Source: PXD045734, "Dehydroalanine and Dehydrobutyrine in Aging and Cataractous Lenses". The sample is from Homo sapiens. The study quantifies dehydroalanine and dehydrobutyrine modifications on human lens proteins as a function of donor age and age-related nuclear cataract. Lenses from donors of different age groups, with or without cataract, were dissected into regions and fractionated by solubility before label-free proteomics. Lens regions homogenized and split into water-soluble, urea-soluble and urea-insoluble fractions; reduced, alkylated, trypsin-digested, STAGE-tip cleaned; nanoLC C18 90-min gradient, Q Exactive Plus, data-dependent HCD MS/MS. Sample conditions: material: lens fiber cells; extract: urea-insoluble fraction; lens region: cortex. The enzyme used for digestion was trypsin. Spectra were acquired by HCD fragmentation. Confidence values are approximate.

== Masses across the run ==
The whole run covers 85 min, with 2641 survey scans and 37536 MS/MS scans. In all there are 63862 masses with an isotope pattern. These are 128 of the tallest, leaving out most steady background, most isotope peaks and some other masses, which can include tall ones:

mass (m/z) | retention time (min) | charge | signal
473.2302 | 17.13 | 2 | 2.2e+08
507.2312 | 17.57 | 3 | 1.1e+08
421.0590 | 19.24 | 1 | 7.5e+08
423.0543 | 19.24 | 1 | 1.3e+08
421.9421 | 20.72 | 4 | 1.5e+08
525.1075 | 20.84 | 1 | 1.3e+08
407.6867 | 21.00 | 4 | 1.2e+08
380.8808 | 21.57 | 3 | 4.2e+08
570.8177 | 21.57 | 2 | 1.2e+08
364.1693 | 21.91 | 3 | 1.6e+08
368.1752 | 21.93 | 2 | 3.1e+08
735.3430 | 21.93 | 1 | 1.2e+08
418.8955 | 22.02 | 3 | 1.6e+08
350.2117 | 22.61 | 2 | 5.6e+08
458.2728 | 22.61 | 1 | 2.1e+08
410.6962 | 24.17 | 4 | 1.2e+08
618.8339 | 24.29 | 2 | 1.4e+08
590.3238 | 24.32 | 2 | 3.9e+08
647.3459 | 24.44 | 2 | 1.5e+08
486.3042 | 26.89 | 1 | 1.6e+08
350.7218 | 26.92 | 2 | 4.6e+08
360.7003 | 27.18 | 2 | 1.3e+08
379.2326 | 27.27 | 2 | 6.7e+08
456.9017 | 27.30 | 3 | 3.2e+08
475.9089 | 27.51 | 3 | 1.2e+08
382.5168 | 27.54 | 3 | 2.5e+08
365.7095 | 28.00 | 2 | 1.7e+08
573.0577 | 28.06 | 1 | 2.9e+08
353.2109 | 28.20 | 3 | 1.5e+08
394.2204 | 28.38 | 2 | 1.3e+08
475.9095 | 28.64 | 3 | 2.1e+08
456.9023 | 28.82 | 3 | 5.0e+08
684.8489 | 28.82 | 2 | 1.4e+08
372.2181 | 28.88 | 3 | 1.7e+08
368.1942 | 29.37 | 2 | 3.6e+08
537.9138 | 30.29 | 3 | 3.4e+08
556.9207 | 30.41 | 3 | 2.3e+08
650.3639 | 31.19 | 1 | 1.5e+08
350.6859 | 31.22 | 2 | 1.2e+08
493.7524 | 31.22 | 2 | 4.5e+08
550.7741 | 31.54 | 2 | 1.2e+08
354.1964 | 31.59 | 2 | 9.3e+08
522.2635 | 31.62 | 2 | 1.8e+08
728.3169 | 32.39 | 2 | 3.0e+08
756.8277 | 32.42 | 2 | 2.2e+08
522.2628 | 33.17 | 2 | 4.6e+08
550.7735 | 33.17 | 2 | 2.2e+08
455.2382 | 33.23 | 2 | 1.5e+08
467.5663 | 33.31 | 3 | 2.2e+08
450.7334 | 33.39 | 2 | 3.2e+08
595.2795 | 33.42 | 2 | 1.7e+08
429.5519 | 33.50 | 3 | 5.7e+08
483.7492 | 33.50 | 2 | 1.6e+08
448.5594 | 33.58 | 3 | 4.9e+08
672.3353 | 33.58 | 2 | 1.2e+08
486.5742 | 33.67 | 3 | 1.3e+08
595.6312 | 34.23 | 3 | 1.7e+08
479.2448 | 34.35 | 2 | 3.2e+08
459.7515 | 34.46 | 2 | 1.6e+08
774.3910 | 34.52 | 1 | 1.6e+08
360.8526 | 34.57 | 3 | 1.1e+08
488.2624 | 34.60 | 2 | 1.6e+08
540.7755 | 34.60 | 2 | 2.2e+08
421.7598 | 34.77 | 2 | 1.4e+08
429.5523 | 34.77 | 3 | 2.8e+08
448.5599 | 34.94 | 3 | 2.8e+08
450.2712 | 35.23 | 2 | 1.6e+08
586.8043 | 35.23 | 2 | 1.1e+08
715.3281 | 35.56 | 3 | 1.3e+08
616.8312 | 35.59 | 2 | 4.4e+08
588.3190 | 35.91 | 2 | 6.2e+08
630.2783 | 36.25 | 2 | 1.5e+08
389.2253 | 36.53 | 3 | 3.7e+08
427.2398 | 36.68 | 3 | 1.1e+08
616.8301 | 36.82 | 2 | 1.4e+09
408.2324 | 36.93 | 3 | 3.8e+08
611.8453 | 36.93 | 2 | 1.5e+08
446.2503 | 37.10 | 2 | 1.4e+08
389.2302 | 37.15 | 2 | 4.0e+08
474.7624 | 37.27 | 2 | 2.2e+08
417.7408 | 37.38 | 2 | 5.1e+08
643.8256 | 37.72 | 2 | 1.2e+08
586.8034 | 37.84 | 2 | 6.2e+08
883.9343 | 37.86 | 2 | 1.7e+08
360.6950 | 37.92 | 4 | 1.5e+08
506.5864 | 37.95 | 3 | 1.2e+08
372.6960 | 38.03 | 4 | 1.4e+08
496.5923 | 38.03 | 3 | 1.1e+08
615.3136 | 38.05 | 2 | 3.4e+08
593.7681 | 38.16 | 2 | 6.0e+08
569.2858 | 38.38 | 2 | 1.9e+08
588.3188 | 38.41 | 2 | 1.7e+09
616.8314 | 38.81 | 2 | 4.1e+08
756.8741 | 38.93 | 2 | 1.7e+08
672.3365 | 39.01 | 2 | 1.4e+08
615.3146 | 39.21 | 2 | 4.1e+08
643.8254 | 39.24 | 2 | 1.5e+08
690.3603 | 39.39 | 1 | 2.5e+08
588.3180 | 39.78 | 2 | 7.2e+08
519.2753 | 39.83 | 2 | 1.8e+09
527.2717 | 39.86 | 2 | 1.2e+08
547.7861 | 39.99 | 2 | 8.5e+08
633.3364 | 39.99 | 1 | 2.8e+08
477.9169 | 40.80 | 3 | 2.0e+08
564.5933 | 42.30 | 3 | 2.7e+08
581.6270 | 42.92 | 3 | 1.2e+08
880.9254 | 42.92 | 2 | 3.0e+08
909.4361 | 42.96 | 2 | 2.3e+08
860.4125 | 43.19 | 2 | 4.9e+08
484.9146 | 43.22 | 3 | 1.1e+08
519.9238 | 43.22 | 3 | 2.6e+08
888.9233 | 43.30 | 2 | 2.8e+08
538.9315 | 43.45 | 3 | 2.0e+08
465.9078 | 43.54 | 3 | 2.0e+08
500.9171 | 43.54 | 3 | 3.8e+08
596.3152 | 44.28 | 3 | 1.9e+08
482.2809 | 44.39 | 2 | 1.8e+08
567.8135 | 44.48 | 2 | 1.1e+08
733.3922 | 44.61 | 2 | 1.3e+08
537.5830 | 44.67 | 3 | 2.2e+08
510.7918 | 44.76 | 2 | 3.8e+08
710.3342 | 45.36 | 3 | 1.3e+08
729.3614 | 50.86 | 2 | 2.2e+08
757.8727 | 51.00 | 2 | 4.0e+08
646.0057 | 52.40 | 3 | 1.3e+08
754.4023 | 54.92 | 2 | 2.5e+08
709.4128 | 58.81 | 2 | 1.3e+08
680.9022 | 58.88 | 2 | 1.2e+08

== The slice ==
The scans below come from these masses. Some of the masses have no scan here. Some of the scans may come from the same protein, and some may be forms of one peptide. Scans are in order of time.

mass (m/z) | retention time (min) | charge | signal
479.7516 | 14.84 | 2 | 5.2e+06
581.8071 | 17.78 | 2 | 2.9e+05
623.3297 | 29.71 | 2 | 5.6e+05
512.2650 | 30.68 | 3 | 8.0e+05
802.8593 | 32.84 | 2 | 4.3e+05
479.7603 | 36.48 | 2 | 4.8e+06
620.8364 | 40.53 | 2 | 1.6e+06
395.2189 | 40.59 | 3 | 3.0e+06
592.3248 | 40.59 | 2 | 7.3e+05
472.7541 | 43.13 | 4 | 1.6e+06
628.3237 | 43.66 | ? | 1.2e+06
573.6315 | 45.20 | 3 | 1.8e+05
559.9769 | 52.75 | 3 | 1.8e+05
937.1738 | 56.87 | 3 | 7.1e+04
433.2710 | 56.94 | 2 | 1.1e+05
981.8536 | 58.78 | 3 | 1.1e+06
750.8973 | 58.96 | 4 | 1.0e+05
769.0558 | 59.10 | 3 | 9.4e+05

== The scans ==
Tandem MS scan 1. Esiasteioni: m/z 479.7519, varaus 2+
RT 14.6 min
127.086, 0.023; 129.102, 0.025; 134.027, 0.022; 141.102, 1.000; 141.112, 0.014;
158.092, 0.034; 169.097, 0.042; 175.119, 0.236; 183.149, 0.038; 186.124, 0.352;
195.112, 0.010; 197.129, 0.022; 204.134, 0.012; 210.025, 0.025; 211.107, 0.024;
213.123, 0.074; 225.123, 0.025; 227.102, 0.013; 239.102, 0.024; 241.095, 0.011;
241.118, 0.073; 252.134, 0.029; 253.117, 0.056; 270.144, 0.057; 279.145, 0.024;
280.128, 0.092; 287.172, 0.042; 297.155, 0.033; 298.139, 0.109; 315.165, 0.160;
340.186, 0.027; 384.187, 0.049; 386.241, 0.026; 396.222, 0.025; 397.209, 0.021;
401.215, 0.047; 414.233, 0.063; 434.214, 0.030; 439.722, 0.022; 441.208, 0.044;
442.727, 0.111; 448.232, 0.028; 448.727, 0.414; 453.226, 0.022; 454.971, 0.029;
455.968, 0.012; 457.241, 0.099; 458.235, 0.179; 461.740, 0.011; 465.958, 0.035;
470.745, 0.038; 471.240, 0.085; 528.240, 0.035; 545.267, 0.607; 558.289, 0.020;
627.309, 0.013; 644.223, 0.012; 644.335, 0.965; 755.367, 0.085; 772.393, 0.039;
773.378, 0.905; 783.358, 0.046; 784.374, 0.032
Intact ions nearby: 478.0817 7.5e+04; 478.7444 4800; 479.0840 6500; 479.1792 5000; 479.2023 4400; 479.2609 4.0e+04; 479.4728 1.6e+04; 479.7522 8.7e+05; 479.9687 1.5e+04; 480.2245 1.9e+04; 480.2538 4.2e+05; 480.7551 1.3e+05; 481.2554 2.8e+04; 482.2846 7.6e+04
Interpretation: K(cm)QVSGPER, 70%
Peak annotations: 175.119 -> y1, 401.215 -> y3, 458.235 -> y4, 545.267 -> y5, 644.335 -> y6, 772.393 -> y7, 315.165 -> b2, 414.233 -> b3, 558.289 -> b5, 158.092 -> y1-NH3, 384.187 -> y3-NH3, 441.208 -> y4-NH3, 528.240 -> y5-NH3, 627.309 -> y6-NH3, 755.367 -> y7-NH3, 297.155 -> b2-H2O, 298.139 -> b2-NH3, 396.222 -> b3-H2O, 397.209 -> b3-NH3, 287.172 -> a2, 386.241 -> a3, 470.745 -> p-H2O++, 471.240 -> p-NH3++, 227.102 -> internal PE

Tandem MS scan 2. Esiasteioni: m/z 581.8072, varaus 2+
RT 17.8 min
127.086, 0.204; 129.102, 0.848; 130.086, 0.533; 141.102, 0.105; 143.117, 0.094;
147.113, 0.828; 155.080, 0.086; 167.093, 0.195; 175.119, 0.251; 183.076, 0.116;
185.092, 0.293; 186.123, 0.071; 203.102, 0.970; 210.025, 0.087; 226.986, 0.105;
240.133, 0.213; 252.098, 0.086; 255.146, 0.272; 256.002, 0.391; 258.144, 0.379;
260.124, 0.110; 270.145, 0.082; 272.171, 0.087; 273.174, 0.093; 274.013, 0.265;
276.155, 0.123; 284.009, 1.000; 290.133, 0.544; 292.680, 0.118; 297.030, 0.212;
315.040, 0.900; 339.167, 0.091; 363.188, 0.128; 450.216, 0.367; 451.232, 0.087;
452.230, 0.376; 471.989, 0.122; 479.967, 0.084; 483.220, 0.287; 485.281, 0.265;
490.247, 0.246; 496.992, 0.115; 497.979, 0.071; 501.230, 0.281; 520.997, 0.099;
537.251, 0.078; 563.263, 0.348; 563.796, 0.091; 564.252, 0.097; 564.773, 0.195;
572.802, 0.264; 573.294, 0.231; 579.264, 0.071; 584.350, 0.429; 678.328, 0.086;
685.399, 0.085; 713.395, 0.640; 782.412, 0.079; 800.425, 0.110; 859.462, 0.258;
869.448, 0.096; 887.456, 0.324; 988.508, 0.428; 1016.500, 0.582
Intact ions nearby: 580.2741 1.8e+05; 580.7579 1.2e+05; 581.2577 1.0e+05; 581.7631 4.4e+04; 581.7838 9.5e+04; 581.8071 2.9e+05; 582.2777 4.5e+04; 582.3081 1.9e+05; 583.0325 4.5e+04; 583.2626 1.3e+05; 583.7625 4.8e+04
Interpretation: (cam)-RATVVESSEK, 60%
Peak annotations: 147.113 -> y1, 276.155 -> y2, 363.188 -> y3, 450.216 -> y4, 579.264 -> y5, 290.133 -> y5++, 678.328 -> y6, 485.281 -> b4, 584.350 -> b5, 292.680 -> b5++, 713.395 -> b6, 800.425 -> b7, 887.456 -> b8, 1016.500 -> b9, 129.102 -> y1-H2O, 130.086 -> y1-NH3, 258.144 -> y2-H2O, 782.412 -> b7-H2O, 869.448 -> b8-H2O, 685.399 -> a6, 859.462 -> a8, 988.508 -> a9, 572.802 -> p-H2O++, 573.294 -> p-NH3++

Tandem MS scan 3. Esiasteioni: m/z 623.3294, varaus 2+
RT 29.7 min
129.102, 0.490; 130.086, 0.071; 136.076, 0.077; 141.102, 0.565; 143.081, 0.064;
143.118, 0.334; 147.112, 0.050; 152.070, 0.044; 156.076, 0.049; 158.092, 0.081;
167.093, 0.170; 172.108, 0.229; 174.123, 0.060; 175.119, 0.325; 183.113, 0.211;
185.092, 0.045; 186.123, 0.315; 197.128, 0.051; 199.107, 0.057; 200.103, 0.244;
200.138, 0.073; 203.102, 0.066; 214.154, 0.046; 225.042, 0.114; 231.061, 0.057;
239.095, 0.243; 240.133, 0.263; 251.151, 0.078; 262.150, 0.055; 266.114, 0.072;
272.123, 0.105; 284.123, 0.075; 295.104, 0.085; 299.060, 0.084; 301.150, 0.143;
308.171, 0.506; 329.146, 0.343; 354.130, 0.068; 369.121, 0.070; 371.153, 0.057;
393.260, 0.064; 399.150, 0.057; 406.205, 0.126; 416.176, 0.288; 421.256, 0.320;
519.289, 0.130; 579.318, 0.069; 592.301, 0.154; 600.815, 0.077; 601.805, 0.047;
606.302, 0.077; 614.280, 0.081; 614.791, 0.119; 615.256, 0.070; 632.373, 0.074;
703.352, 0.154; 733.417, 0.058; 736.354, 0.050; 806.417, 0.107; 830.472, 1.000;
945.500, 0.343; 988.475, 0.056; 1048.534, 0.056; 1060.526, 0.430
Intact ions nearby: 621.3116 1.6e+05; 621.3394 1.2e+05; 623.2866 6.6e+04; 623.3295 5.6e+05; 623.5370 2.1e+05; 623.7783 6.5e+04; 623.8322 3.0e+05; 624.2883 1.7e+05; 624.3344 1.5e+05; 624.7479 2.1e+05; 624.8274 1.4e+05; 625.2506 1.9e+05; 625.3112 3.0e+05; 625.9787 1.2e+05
Interpretation: (cam)-KDDPTLLSSGR, 80% / K(cam)DDPTLLSSGR, 5%
Peak annotations, taking the likeliest candidate: 175.119 -> y1, 406.205 -> y4, 519.289 -> y5, 632.373 -> y6, 733.417 -> y7, 830.472 -> y8, 945.500 -> y9, 1060.526 -> y10, 186.123 -> b1, 301.150 -> b2, 416.176 -> b3, 614.280 -> b5, 158.092 -> y1-NH3, 284.123 -> b2-NH3, 399.150 -> b3-NH3

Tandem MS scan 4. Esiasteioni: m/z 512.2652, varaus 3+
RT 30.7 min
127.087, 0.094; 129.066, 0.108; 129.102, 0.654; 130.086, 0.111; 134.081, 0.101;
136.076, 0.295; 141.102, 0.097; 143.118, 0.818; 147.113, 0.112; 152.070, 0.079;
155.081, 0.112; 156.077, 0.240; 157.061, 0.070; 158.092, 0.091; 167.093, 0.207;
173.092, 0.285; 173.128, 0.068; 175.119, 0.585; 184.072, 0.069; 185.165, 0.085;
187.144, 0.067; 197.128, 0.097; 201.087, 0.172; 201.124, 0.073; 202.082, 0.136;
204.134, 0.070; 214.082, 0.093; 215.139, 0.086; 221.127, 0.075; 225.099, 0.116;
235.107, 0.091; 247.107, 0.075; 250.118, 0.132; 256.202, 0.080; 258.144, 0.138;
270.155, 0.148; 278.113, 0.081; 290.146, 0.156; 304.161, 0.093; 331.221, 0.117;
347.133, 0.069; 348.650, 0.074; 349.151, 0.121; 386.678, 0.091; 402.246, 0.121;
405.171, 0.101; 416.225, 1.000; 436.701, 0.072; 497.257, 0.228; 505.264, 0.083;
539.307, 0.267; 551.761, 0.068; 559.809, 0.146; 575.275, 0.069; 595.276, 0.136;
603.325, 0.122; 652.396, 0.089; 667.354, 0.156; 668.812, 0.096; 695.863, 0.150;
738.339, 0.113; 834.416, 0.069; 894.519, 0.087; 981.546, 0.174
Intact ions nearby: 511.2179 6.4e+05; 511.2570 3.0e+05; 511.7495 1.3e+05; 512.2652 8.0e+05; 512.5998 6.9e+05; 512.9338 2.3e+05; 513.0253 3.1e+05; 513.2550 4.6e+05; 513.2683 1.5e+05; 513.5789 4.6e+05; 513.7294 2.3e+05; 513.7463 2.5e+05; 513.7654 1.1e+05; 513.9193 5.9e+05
Interpretation: (cam)-SGGASHSELIHNLR, 65%
Peak annotations: 175.119 -> y1, 402.246 -> y3, 539.307 -> y4, 270.155 -> y4++, 652.396 -> y5, 894.519 -> y7, 981.546 -> y8, 559.809 -> y9++, 603.325 -> y10++, 667.354 -> y12++, 695.863 -> y13++, 202.082 -> b2, 158.092 -> y1-NH3, 184.072 -> b2-H2O

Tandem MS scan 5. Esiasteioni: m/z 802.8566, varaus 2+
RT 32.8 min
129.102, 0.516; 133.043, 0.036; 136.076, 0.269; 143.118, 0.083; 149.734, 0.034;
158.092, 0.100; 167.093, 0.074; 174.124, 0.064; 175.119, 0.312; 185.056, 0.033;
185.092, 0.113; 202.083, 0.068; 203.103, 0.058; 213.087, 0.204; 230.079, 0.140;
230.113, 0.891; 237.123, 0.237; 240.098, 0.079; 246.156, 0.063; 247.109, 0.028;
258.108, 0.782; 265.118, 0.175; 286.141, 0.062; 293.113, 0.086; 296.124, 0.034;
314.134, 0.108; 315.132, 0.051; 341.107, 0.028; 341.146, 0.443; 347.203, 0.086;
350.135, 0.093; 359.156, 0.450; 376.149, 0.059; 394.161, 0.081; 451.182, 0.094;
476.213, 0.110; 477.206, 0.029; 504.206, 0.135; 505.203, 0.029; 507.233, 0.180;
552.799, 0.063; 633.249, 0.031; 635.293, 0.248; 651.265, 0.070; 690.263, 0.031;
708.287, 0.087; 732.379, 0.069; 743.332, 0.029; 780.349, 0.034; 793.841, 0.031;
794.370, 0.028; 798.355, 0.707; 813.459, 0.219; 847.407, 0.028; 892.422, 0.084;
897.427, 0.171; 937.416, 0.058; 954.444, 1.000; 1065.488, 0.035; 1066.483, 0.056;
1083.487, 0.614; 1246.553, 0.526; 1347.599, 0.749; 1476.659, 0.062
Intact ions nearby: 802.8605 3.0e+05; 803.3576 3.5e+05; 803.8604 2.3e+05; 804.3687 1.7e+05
Interpretation: (cam)-AETYEGVYQC(cam)TAR, 60% / AE(cam)TYEGVYQC(cam)TAR, 10%
Peak annotations, taking the likeliest candidate: 175.119 -> y1, 246.156 -> y2, 347.203 -> y3, 507.233 -> y4, 635.293 -> y5, 798.355 -> y6, 897.427 -> y7, 954.444 -> y8, 1083.487 -> y9, 1246.553 -> y10, 1347.599 -> y11, 258.108 -> b2, 359.156 -> b3, 651.265 -> b5, 708.287 -> b6, 158.092 -> y1-NH3, 780.349 -> y6-H2O, 937.416 -> y8-NH3, 240.098 -> b2-H2O, 341.146 -> b3-H2O, 504.206 -> b4-H2O, 633.249 -> b5-H2O, 230.113 -> a2, 793.841 -> p-H2O++, 237.123 -> internal TY-CO, 247.109 -> internal TY-H2O, 265.118 -> internal TY, 286.141 -> internal EGV, 293.113 -> internal YE, 350.135 -> internal YEG, 376.149 -> internal ETY-H2O, 394.161 -> internal ETY, 451.182 -> internal TYEG, 133.043 -> imm. C(cam), 136.076 -> imm. Y

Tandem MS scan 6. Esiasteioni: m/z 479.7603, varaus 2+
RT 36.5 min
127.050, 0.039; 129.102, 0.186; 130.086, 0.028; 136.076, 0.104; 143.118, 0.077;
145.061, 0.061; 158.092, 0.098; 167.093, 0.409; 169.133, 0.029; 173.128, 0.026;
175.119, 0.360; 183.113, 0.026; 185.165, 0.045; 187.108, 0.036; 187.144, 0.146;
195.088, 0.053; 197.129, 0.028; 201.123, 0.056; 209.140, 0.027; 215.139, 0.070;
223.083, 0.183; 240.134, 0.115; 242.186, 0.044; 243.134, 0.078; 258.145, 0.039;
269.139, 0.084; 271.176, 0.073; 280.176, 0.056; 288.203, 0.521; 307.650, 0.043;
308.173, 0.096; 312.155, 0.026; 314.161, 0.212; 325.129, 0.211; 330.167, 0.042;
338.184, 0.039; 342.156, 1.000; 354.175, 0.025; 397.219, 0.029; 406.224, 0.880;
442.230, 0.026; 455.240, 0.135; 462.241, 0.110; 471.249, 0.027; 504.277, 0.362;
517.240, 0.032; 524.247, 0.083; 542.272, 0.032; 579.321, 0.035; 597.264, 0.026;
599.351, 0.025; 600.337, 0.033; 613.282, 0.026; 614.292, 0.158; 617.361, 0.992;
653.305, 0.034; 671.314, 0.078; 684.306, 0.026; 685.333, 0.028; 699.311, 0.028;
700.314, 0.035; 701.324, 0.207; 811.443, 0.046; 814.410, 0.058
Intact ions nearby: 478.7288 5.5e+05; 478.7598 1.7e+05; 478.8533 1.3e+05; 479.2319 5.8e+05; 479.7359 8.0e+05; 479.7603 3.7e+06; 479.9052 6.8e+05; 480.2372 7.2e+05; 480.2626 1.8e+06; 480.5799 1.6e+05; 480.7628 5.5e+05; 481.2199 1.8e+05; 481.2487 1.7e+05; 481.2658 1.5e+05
Interpretation: FH(cam)LSEIR, 90%
Peak annotations: 175.119 -> y1, 288.203 -> y2, 504.277 -> y4, 617.361 -> y5, 811.443 -> y6, 406.224 -> y6++, 342.156 -> b2, 455.240 -> b3, 542.272 -> b4, 671.314 -> b5, 158.092 -> y1-NH3, 271.176 -> y2-NH3, 599.351 -> y5-H2O, 600.337 -> y5-NH3, 397.219 -> y6-H2O++, 653.305 -> b5-H2O, 314.161 -> a2, 471.249 -> p-NH3++, 173.128 -> internal LS-CO, 183.113 -> internal LS-H2O, 201.123 -> internal LS, 215.139 -> internal EI-CO, 243.134 -> internal EI, 280.176 -> internal H(cam)L-CO, 308.173 -> internal H(cam)L, 312.155 -> internal LSE-H2O, 330.167 -> internal LSE, 524.247 -> internal H(cam)LSE

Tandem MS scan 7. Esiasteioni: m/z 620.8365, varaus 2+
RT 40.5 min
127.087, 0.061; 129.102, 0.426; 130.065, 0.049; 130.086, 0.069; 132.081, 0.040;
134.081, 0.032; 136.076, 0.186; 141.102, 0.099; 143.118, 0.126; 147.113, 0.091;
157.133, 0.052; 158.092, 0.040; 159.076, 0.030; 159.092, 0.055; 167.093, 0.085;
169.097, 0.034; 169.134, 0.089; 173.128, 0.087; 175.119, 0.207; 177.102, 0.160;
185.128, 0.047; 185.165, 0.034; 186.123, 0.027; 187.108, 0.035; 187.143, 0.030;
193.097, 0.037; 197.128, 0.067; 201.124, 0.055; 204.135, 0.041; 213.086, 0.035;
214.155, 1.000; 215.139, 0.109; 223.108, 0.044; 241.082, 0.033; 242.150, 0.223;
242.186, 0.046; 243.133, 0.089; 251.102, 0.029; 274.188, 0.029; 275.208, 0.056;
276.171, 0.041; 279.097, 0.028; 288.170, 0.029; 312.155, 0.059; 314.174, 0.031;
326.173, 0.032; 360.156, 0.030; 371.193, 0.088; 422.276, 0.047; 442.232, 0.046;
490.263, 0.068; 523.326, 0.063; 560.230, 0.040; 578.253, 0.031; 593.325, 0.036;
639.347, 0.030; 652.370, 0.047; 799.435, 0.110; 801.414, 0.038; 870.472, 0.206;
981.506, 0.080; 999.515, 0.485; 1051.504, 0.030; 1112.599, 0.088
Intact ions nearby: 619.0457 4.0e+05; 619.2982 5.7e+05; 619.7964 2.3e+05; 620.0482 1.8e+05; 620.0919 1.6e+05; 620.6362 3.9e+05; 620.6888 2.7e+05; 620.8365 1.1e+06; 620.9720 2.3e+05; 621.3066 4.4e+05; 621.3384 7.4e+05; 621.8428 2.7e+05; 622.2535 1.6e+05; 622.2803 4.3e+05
Interpretation: (cam)-ALEAFETFKK, 80%
Peak annotations: 147.113 -> y1, 275.208 -> y2, 422.276 -> y3, 523.326 -> y4, 652.370 -> y5, 799.435 -> y6, 870.472 -> y7, 999.515 -> y8, 1112.599 -> y9, 242.150 -> b2, 371.193 -> b3, 442.232 -> b4, 129.102 -> y1-H2O, 130.086 -> y1-NH3, 981.506 -> y8-H2O, 214.155 -> a2, 215.139 -> internal LE-CO, 243.133 -> internal LE, 276.171 -> internal FK, 314.174 -> internal LEA

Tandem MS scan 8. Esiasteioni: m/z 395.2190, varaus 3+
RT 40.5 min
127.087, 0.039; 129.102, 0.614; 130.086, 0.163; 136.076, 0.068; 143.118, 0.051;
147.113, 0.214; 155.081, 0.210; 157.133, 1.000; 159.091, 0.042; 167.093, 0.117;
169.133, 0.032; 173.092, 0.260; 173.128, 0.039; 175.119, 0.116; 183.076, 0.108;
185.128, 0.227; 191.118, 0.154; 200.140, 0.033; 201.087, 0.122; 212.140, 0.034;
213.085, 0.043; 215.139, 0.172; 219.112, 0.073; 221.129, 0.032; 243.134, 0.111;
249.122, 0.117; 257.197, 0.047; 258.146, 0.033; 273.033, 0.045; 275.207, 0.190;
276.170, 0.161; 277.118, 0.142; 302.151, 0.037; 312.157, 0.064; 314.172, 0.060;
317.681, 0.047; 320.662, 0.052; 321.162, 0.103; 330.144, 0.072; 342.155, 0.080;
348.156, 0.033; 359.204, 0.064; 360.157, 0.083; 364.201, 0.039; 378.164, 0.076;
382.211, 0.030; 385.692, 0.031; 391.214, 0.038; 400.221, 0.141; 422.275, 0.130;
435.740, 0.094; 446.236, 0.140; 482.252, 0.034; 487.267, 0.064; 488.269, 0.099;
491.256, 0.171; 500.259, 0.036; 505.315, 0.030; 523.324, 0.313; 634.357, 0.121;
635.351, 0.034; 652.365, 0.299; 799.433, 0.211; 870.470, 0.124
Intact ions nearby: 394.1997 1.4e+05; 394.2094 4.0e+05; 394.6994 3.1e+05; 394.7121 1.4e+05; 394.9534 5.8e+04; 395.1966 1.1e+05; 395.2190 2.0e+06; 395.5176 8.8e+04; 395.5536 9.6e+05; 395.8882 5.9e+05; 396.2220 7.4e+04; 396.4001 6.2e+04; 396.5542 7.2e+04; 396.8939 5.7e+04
Interpretation: ALEAFETFKK, 99%
Peak annotations: 147.113 -> y1, 275.207 -> y2, 422.275 -> y3, 523.324 -> y4, 652.365 -> y5, 799.433 -> y6, 400.221 -> y6++, 870.470 -> y7, 435.740 -> y7++, 500.259 -> y8++, 185.128 -> b2, 314.172 -> b3, 129.102 -> y1-H2O, 130.086 -> y1-NH3, 257.197 -> y2-H2O, 505.315 -> y4-H2O, 634.357 -> y5-H2O, 317.681 -> y5-H2O++, 391.214 -> y6-H2O++, 491.256 -> y8-H2O++, 157.133 -> a2, 173.092 -> internal EA-CO, 183.076 -> internal EA-H2O, 191.118 -> internal AF-CO, 201.087 -> internal EA, 215.139 -> internal LE-CO, 219.112 -> internal AF, 221.129 -> internal TF-CO, 243.134 -> internal LE, 249.122 -> internal TF, 276.170 -> internal FK, 277.118 -> internal FE, 330.144 -> internal EAF-H2O, 348.156 -> internal EAF, 360.157 -> internal FET-H2O, 378.164 -> internal FET

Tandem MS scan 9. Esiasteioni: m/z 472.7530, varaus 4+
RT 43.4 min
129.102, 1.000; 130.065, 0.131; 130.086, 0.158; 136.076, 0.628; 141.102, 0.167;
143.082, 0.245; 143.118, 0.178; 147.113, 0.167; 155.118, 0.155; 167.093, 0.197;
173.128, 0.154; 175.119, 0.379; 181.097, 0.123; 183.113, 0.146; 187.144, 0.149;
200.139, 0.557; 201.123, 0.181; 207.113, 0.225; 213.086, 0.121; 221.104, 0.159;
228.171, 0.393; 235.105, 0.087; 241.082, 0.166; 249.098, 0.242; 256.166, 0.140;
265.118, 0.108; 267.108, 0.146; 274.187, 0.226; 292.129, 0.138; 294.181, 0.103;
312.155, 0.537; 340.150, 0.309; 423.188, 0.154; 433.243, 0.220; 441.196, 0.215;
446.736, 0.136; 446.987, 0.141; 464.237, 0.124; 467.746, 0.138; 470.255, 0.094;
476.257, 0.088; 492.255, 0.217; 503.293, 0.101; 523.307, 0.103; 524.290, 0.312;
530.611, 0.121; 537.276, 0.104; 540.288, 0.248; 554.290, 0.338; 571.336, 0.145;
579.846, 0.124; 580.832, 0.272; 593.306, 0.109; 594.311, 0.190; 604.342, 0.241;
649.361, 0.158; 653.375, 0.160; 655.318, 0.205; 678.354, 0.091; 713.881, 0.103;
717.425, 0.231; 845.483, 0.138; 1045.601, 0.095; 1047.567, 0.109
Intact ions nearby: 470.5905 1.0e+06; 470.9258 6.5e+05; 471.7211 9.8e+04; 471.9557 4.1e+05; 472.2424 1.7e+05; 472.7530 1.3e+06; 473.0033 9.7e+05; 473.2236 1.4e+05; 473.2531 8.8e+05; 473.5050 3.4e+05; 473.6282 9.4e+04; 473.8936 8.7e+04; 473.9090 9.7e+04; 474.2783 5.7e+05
Interpretation: NIAYEHILSH(cam)LHEVR, 75%
Peak annotations: 175.119 -> y1, 274.187 -> y2, 540.288 -> y4, 653.375 -> y5, 467.746 -> y7++, 1047.567 -> y8, 524.290 -> y8++, 580.832 -> y9++, 649.361 -> y10++, 433.243 -> y10+++, 713.881 -> y11++, 476.257 -> y11+++, 530.611 -> y12+++, 554.290 -> y13+++, 200.139 -> a2, 136.076 -> imm. Y

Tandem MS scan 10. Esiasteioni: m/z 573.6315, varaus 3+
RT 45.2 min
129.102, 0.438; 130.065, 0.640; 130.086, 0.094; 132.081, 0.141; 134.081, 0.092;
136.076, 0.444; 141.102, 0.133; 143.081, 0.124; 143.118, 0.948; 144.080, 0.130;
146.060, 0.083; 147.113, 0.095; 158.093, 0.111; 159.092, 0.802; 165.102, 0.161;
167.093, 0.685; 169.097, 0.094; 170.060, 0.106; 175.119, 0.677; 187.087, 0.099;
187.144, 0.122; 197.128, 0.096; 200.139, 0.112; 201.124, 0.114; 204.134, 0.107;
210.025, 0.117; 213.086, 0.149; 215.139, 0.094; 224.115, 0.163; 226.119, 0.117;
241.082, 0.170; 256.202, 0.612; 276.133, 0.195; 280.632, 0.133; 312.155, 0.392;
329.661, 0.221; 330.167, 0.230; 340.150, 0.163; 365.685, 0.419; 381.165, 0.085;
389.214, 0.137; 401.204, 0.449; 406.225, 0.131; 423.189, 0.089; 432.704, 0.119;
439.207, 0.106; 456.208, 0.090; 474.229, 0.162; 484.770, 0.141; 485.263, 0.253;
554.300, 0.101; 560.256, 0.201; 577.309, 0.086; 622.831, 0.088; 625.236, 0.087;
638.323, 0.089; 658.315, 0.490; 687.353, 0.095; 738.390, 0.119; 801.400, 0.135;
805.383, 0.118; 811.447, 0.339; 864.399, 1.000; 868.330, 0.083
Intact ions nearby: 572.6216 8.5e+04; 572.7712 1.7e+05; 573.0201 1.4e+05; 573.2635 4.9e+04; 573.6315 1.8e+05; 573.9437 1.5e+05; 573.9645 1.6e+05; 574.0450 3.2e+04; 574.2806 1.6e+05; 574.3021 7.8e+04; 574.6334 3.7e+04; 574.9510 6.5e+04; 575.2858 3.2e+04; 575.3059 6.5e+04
Interpretation: HLDH(cam)VAALFPGDVDR, 25% / H(cam)LDHVAALFPGDVDR, 25% / (cam)-HLDHVAALFPGDVDR, 15% / HLD(cam)HVAALFPGDVDR, 5%
Peak annotations, taking the likeliest candidate: 175.119 -> y1, 389.214 -> y3, 658.315 -> y6, 329.661 -> y6++, 805.383 -> y7, 560.256 -> b4, 280.632 -> b4++, 330.167 -> b5++, 365.685 -> b6++, 801.400 -> b7, 401.204 -> b7++, 158.093 -> y1-NH3

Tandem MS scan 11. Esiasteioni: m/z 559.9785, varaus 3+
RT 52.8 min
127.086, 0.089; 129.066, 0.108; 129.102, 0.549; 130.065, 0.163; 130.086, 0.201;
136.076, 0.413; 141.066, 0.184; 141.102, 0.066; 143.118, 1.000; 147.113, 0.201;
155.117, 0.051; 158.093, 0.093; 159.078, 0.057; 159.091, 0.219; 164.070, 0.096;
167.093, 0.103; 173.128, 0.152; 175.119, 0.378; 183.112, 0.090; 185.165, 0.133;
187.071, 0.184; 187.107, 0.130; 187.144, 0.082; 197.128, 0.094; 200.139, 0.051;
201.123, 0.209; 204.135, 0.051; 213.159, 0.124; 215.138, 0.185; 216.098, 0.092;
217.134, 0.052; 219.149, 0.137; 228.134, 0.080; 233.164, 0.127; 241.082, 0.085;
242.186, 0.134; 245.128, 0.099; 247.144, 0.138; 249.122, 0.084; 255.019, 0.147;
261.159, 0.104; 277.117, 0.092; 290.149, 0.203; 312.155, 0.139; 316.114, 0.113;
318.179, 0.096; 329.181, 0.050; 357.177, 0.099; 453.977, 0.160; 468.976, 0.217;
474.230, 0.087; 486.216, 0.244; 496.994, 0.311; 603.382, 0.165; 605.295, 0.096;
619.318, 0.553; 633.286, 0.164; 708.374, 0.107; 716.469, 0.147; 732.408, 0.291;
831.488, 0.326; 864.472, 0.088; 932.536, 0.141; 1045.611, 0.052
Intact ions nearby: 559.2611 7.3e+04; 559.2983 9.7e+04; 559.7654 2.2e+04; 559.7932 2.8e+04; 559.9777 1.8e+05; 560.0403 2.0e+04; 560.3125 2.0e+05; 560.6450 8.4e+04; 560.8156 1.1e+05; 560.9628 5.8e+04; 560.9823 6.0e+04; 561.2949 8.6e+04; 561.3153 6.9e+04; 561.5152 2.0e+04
Interpretation: (cam)-IGEEFLTDLSQLKK, 75%
Peak annotations: 147.113 -> y1, 603.382 -> y5, 716.469 -> y6, 831.488 -> y7, 932.536 -> y8, 1045.611 -> y9, 228.134 -> b2, 357.177 -> b3, 486.216 -> b4, 633.286 -> b5, 129.102 -> y1-H2O, 130.086 -> y1-NH3, 143.118 -> a1, 200.139 -> a2, 329.181 -> a3, 605.295 -> a5, 316.114 -> internal GEE

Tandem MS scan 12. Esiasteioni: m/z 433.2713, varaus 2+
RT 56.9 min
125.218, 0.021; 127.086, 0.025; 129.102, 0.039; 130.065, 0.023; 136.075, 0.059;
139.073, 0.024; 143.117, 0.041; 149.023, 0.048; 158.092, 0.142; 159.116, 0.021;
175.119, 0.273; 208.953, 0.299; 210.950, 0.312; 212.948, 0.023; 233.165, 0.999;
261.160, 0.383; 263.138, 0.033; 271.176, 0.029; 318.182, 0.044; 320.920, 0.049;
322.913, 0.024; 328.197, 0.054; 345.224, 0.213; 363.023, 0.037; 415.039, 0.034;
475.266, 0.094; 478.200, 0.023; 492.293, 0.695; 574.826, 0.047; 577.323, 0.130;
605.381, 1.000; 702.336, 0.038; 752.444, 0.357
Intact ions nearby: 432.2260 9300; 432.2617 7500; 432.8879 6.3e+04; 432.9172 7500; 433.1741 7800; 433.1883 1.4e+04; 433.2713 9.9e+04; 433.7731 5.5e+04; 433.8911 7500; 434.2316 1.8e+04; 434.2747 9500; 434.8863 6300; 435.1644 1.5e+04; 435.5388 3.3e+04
Interpretation: LFIFGLR, 99%
Peak annotations: 175.119 -> y1, 345.224 -> y3, 492.293 -> y4, 605.381 -> y5, 752.444 -> y6, 261.160 -> b2, 158.092 -> y1-NH3, 271.176 -> y2-NH3, 328.197 -> y3-NH3, 475.266 -> y4-NH3, 233.165 -> a2, 318.182 -> internal IFG

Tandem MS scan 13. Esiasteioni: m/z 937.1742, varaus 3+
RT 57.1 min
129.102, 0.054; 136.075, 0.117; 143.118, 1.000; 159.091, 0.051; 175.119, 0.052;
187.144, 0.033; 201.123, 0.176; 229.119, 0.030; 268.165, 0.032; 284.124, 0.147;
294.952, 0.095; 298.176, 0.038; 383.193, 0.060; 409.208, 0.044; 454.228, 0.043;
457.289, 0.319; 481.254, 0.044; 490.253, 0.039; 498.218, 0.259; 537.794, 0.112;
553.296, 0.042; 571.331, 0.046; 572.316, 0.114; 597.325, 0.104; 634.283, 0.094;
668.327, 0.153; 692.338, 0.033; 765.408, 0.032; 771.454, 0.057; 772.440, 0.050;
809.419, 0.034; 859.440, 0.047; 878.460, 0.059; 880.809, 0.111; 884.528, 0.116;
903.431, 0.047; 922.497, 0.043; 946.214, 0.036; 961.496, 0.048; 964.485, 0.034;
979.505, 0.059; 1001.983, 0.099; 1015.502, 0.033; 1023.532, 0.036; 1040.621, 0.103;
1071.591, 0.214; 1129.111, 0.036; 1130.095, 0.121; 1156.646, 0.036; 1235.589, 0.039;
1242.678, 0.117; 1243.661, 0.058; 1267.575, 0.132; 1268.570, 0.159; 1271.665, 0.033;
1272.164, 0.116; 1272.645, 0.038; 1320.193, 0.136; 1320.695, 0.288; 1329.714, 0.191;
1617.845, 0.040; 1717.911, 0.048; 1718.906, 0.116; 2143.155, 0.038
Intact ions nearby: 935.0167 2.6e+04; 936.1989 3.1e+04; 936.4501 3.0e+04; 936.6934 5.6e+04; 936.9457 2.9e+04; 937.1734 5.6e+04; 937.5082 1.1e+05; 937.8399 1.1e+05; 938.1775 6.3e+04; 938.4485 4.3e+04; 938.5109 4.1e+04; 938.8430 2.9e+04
Interpretation: (cam)-IPADVDPLTITSSLSSDGVLTVNGPRK, 85%
Peak annotations: 457.289 -> y4, 571.331 -> y5, 771.454 -> y7, 884.528 -> y8, 1040.621 -> y10, 1242.678 -> y12, 1329.714 -> y13, 765.408 -> y15++, 1717.911 -> y17, 1071.591 -> y21++, 1129.111 -> y22++, 1271.665 -> y25++, 1320.193 -> y26++, 268.165 -> b2, 454.228 -> b4, 553.296 -> b5, 668.327 -> b6, 878.460 -> b8, 979.505 -> b9, 129.102 -> y1-H2O, 961.496 -> b9-H2O, 143.118 -> a1, 201.123 -> internal SL, 284.124 -> internal PAD, 383.193 -> internal PADV, 498.218 -> internal PADVD, 1320.695 -> y26++ 13C

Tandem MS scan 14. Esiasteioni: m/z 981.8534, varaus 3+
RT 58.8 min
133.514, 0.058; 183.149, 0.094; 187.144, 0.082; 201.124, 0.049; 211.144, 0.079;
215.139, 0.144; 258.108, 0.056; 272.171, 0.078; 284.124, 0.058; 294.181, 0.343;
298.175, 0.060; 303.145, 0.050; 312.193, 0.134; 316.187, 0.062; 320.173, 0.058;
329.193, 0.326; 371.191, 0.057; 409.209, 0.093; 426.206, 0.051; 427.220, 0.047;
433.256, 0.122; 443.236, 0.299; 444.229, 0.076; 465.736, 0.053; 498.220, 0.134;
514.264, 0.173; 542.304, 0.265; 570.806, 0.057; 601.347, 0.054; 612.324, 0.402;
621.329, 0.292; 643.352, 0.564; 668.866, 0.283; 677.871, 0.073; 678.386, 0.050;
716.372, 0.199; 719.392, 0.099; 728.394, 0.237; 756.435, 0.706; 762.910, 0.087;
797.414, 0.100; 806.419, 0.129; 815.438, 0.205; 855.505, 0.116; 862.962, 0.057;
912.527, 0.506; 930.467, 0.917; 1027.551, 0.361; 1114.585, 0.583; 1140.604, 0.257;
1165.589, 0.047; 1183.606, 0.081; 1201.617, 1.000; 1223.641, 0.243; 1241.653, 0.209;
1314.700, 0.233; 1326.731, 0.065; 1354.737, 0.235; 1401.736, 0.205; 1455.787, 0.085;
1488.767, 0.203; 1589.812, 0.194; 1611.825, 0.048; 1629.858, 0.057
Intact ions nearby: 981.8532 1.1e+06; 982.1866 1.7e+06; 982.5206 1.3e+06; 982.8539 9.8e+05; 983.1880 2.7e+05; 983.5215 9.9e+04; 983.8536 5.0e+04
Interpretation: YRIPADVDPLTITSSLSSDGVLTVNGPR, 99%
Peak annotations: 272.171 -> y2, 329.193 -> y3, 443.236 -> y4, 542.304 -> y5, 643.352 -> y6, 756.435 -> y7, 855.505 -> y8, 912.527 -> y9, 1027.551 -> y10, 1114.585 -> y11, 1201.617 -> y12, 1314.700 -> y13, 1401.736 -> y14, 1488.767 -> y15, 1589.812 -> y16, 320.173 -> b2, 433.256 -> b3, 601.347 -> b5, 716.372 -> b6, 815.438 -> b7, 930.467 -> b8, 465.736 -> b8++, 514.264 -> b9++, 1140.604 -> b10, 570.806 -> b10++, 1241.653 -> b11, 621.329 -> b11++, 1354.737 -> b12, 677.871 -> b12++, 1455.787 -> b13, 728.394 -> b13++, 1629.858 -> b15, 426.206 -> y4-NH3, 1183.606 -> y12-H2O, 303.145 -> b2-NH3, 1223.641 -> b11-H2O, 612.324 -> b11-H2O++, 668.866 -> b12-H2O++, 719.392 -> b13-H2O++, 762.910 -> b14-H2O++, 1611.825 -> b15-H2O, 806.419 -> b15-H2O++, 862.962 -> b16-H2O++, 183.149 -> internal IP-CO, 187.144 -> internal LT-CO, 201.124 -> internal SL, 211.144 -> internal IP, 215.139 -> internal LT, 284.124 -> internal PAD, 294.181 -> internal PLT-H2O, 298.175 -> internal TIT-H2O, 312.193 -> internal PLT, 316.187 -> internal TIT, 427.220 -> internal DPLT, 498.220 -> internal PADVD

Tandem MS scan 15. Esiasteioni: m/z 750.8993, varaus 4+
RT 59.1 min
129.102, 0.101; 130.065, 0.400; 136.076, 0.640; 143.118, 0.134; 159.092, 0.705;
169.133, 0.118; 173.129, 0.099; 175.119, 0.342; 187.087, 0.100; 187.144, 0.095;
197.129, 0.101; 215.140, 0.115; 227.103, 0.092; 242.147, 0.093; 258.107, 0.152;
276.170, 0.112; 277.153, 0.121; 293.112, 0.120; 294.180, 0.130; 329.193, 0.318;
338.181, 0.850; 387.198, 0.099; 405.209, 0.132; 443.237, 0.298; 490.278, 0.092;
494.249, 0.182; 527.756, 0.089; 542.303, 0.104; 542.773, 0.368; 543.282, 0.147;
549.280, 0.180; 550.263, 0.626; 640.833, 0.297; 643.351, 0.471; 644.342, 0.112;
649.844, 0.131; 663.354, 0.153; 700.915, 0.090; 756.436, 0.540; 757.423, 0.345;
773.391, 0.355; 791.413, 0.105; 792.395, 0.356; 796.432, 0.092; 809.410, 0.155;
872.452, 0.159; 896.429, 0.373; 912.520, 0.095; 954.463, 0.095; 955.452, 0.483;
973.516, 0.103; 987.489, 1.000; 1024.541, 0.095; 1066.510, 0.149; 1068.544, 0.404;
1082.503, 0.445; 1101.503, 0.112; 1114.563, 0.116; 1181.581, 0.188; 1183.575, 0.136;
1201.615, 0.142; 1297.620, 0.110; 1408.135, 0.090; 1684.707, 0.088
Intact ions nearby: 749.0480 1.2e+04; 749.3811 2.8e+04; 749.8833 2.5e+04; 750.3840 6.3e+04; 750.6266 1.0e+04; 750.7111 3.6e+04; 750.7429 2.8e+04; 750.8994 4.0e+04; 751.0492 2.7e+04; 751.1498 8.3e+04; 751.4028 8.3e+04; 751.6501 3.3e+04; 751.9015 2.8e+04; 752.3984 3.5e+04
Against scan 14, the neutral mass is about 57.03 Da heavier. Recurring here: that scan's y3, y4, y5, y6, y7, y9 and y12. Moved by the same mass, divided by the ion's charge: that scan's b3 to 490.278, b6 to 773.391, b7 to 872.452, b8 to 987.489, b8++ to 494.249.
Interpretation: (cam)-YRIPADVDPLTITSSLSSDGVLTVNGPR, 70%
Peak annotations: 175.119 -> y1, 329.193 -> y3, 443.237 -> y4, 542.303 -> y5, 643.351 -> y6, 756.436 -> y7, 912.520 -> y9, 1201.615 -> y12, 490.278 -> b3, 773.391 -> b6, 387.198 -> b6++, 872.452 -> b7, 987.489 -> b8, 494.249 -> b8++, 542.773 -> b9++, 649.844 -> b11++, 549.280 -> y11-NH3++, 640.833 -> b11-H2O++, 791.413 -> b14-H2O++, 187.144 -> internal LT-CO, 197.129 -> internal LT-H2O, 215.140 -> internal LT, 136.076 -> imm. Y

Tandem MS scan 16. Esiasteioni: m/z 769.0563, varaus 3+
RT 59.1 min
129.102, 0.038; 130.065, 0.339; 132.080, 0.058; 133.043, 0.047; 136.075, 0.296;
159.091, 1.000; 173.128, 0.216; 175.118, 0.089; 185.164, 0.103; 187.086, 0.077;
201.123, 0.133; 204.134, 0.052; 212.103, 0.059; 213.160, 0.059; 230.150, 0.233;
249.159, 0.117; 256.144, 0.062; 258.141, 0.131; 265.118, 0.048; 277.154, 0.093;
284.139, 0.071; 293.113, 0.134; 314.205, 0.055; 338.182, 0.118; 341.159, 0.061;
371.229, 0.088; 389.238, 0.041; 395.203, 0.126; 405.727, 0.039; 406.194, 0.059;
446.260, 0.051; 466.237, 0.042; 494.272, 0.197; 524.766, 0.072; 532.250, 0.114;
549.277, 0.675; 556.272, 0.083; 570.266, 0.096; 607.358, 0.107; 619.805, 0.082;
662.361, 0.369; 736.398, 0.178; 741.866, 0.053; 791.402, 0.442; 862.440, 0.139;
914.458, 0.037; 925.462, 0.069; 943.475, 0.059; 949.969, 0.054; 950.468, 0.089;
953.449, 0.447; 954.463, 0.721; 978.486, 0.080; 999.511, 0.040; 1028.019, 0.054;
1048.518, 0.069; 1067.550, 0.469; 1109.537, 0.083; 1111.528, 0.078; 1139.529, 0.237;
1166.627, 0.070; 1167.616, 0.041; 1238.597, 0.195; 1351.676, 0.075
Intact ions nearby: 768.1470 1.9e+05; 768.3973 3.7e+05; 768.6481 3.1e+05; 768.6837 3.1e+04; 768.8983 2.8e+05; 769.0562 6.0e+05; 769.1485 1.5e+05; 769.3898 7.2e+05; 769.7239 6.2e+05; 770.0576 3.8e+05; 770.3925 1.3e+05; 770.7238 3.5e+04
Interpretation: SLH(cam)VLEGC(cam)WVLYELPNYR, 65% / (cam)-SLHVLEGC(cam)WVLYELPNYR, 5%
Peak annotations, taking the likeliest candidate: 175.118 -> y1, 338.182 -> y2, 549.277 -> y4, 662.361 -> y5, 791.402 -> y6, 954.463 -> y7, 1067.550 -> y8, 1166.627 -> y9, 201.123 -> b2, 395.203 -> b3, 494.272 -> b4, 607.358 -> b5, 736.398 -> b6, 953.449 -> b8, 1139.529 -> b9, 570.266 -> b9++, 1238.597 -> b10, 619.805 -> b10++, 1351.676 -> b11, 532.250 -> y4-NH3, 173.128 -> a2, 1111.528 -> a9, 185.164 -> internal VL-CO, 212.103 -> internal PN, 213.160 -> internal VL, 249.159 -> internal LY-CO, 265.118 -> internal YE-CO, 277.154 -> internal LY, 293.113 -> internal YE, 406.194 -> internal LYE, 133.043 -> imm. C(cam), 136.075 -> imm. Y, 159.091 -> imm. W

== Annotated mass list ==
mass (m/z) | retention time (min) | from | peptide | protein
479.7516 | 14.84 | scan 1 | K(cm)QVSGPER (uncertain) | CRYAB, if the peptide is right
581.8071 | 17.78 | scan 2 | (cam)-RATVVESSEK (uncertain) | YWHAG, if the peptide is right
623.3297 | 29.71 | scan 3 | (cam)-KDDPTLLSSGR (site uncertain) | PCMT1
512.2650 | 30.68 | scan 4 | (cam)-SGGASHSELIHNLR (uncertain) | PCMT1, if the peptide is right
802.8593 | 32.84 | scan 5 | (cam)-AETYEGVYQC(cam)TAR (uncertain) | NRCAM, if the peptide is right
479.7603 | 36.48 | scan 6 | FH(cam)LSEIR | CRYGC
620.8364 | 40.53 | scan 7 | (cam)-ALEAFETFKK (uncertain) | SORD, if the peptide is right
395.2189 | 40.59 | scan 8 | ALEAFETFKK | SORD
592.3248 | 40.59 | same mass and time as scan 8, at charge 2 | ALEAFETFKK | SORD
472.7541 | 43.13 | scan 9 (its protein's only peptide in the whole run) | NIAYEHILSH(cam)LHEVR (uncertain) | CA14, if the peptide is right (rests on one peptide)
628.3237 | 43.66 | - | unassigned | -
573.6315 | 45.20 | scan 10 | HLDH(cam)VAALFPGDVDR (only a guess) | PYGB, if the peptide is right
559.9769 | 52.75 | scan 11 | (cam)-IGEEFLTDLSQLKK (uncertain) | PYGB, if the peptide is right
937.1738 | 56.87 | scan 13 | (cam)-IPADVDPLTITSSLSSDGVLTVNGPRK | CRYAB
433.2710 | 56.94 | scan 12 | LFIFGLR | PYGB
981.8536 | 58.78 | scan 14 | YRIPADVDPLTITSSLSSDGVLTVNGPR | CRYAB
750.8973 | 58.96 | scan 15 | (cam)-YRIPADVDPLTITSSLSSDGVLTVNGPR (uncertain) | CRYAB, if the peptide is right
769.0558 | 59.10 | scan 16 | SLH(cam)VLEGC(cam)WVLYELPNYR (uncertain) | CRYGC, if the peptide is right

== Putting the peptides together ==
- Scans 13 and 14: 2 peptides of Alpha-crystallin B chain (CRYAB, P02511). These scans cover residues 122-150 of its 175 residues. Scans 1 and 15 may belong here too.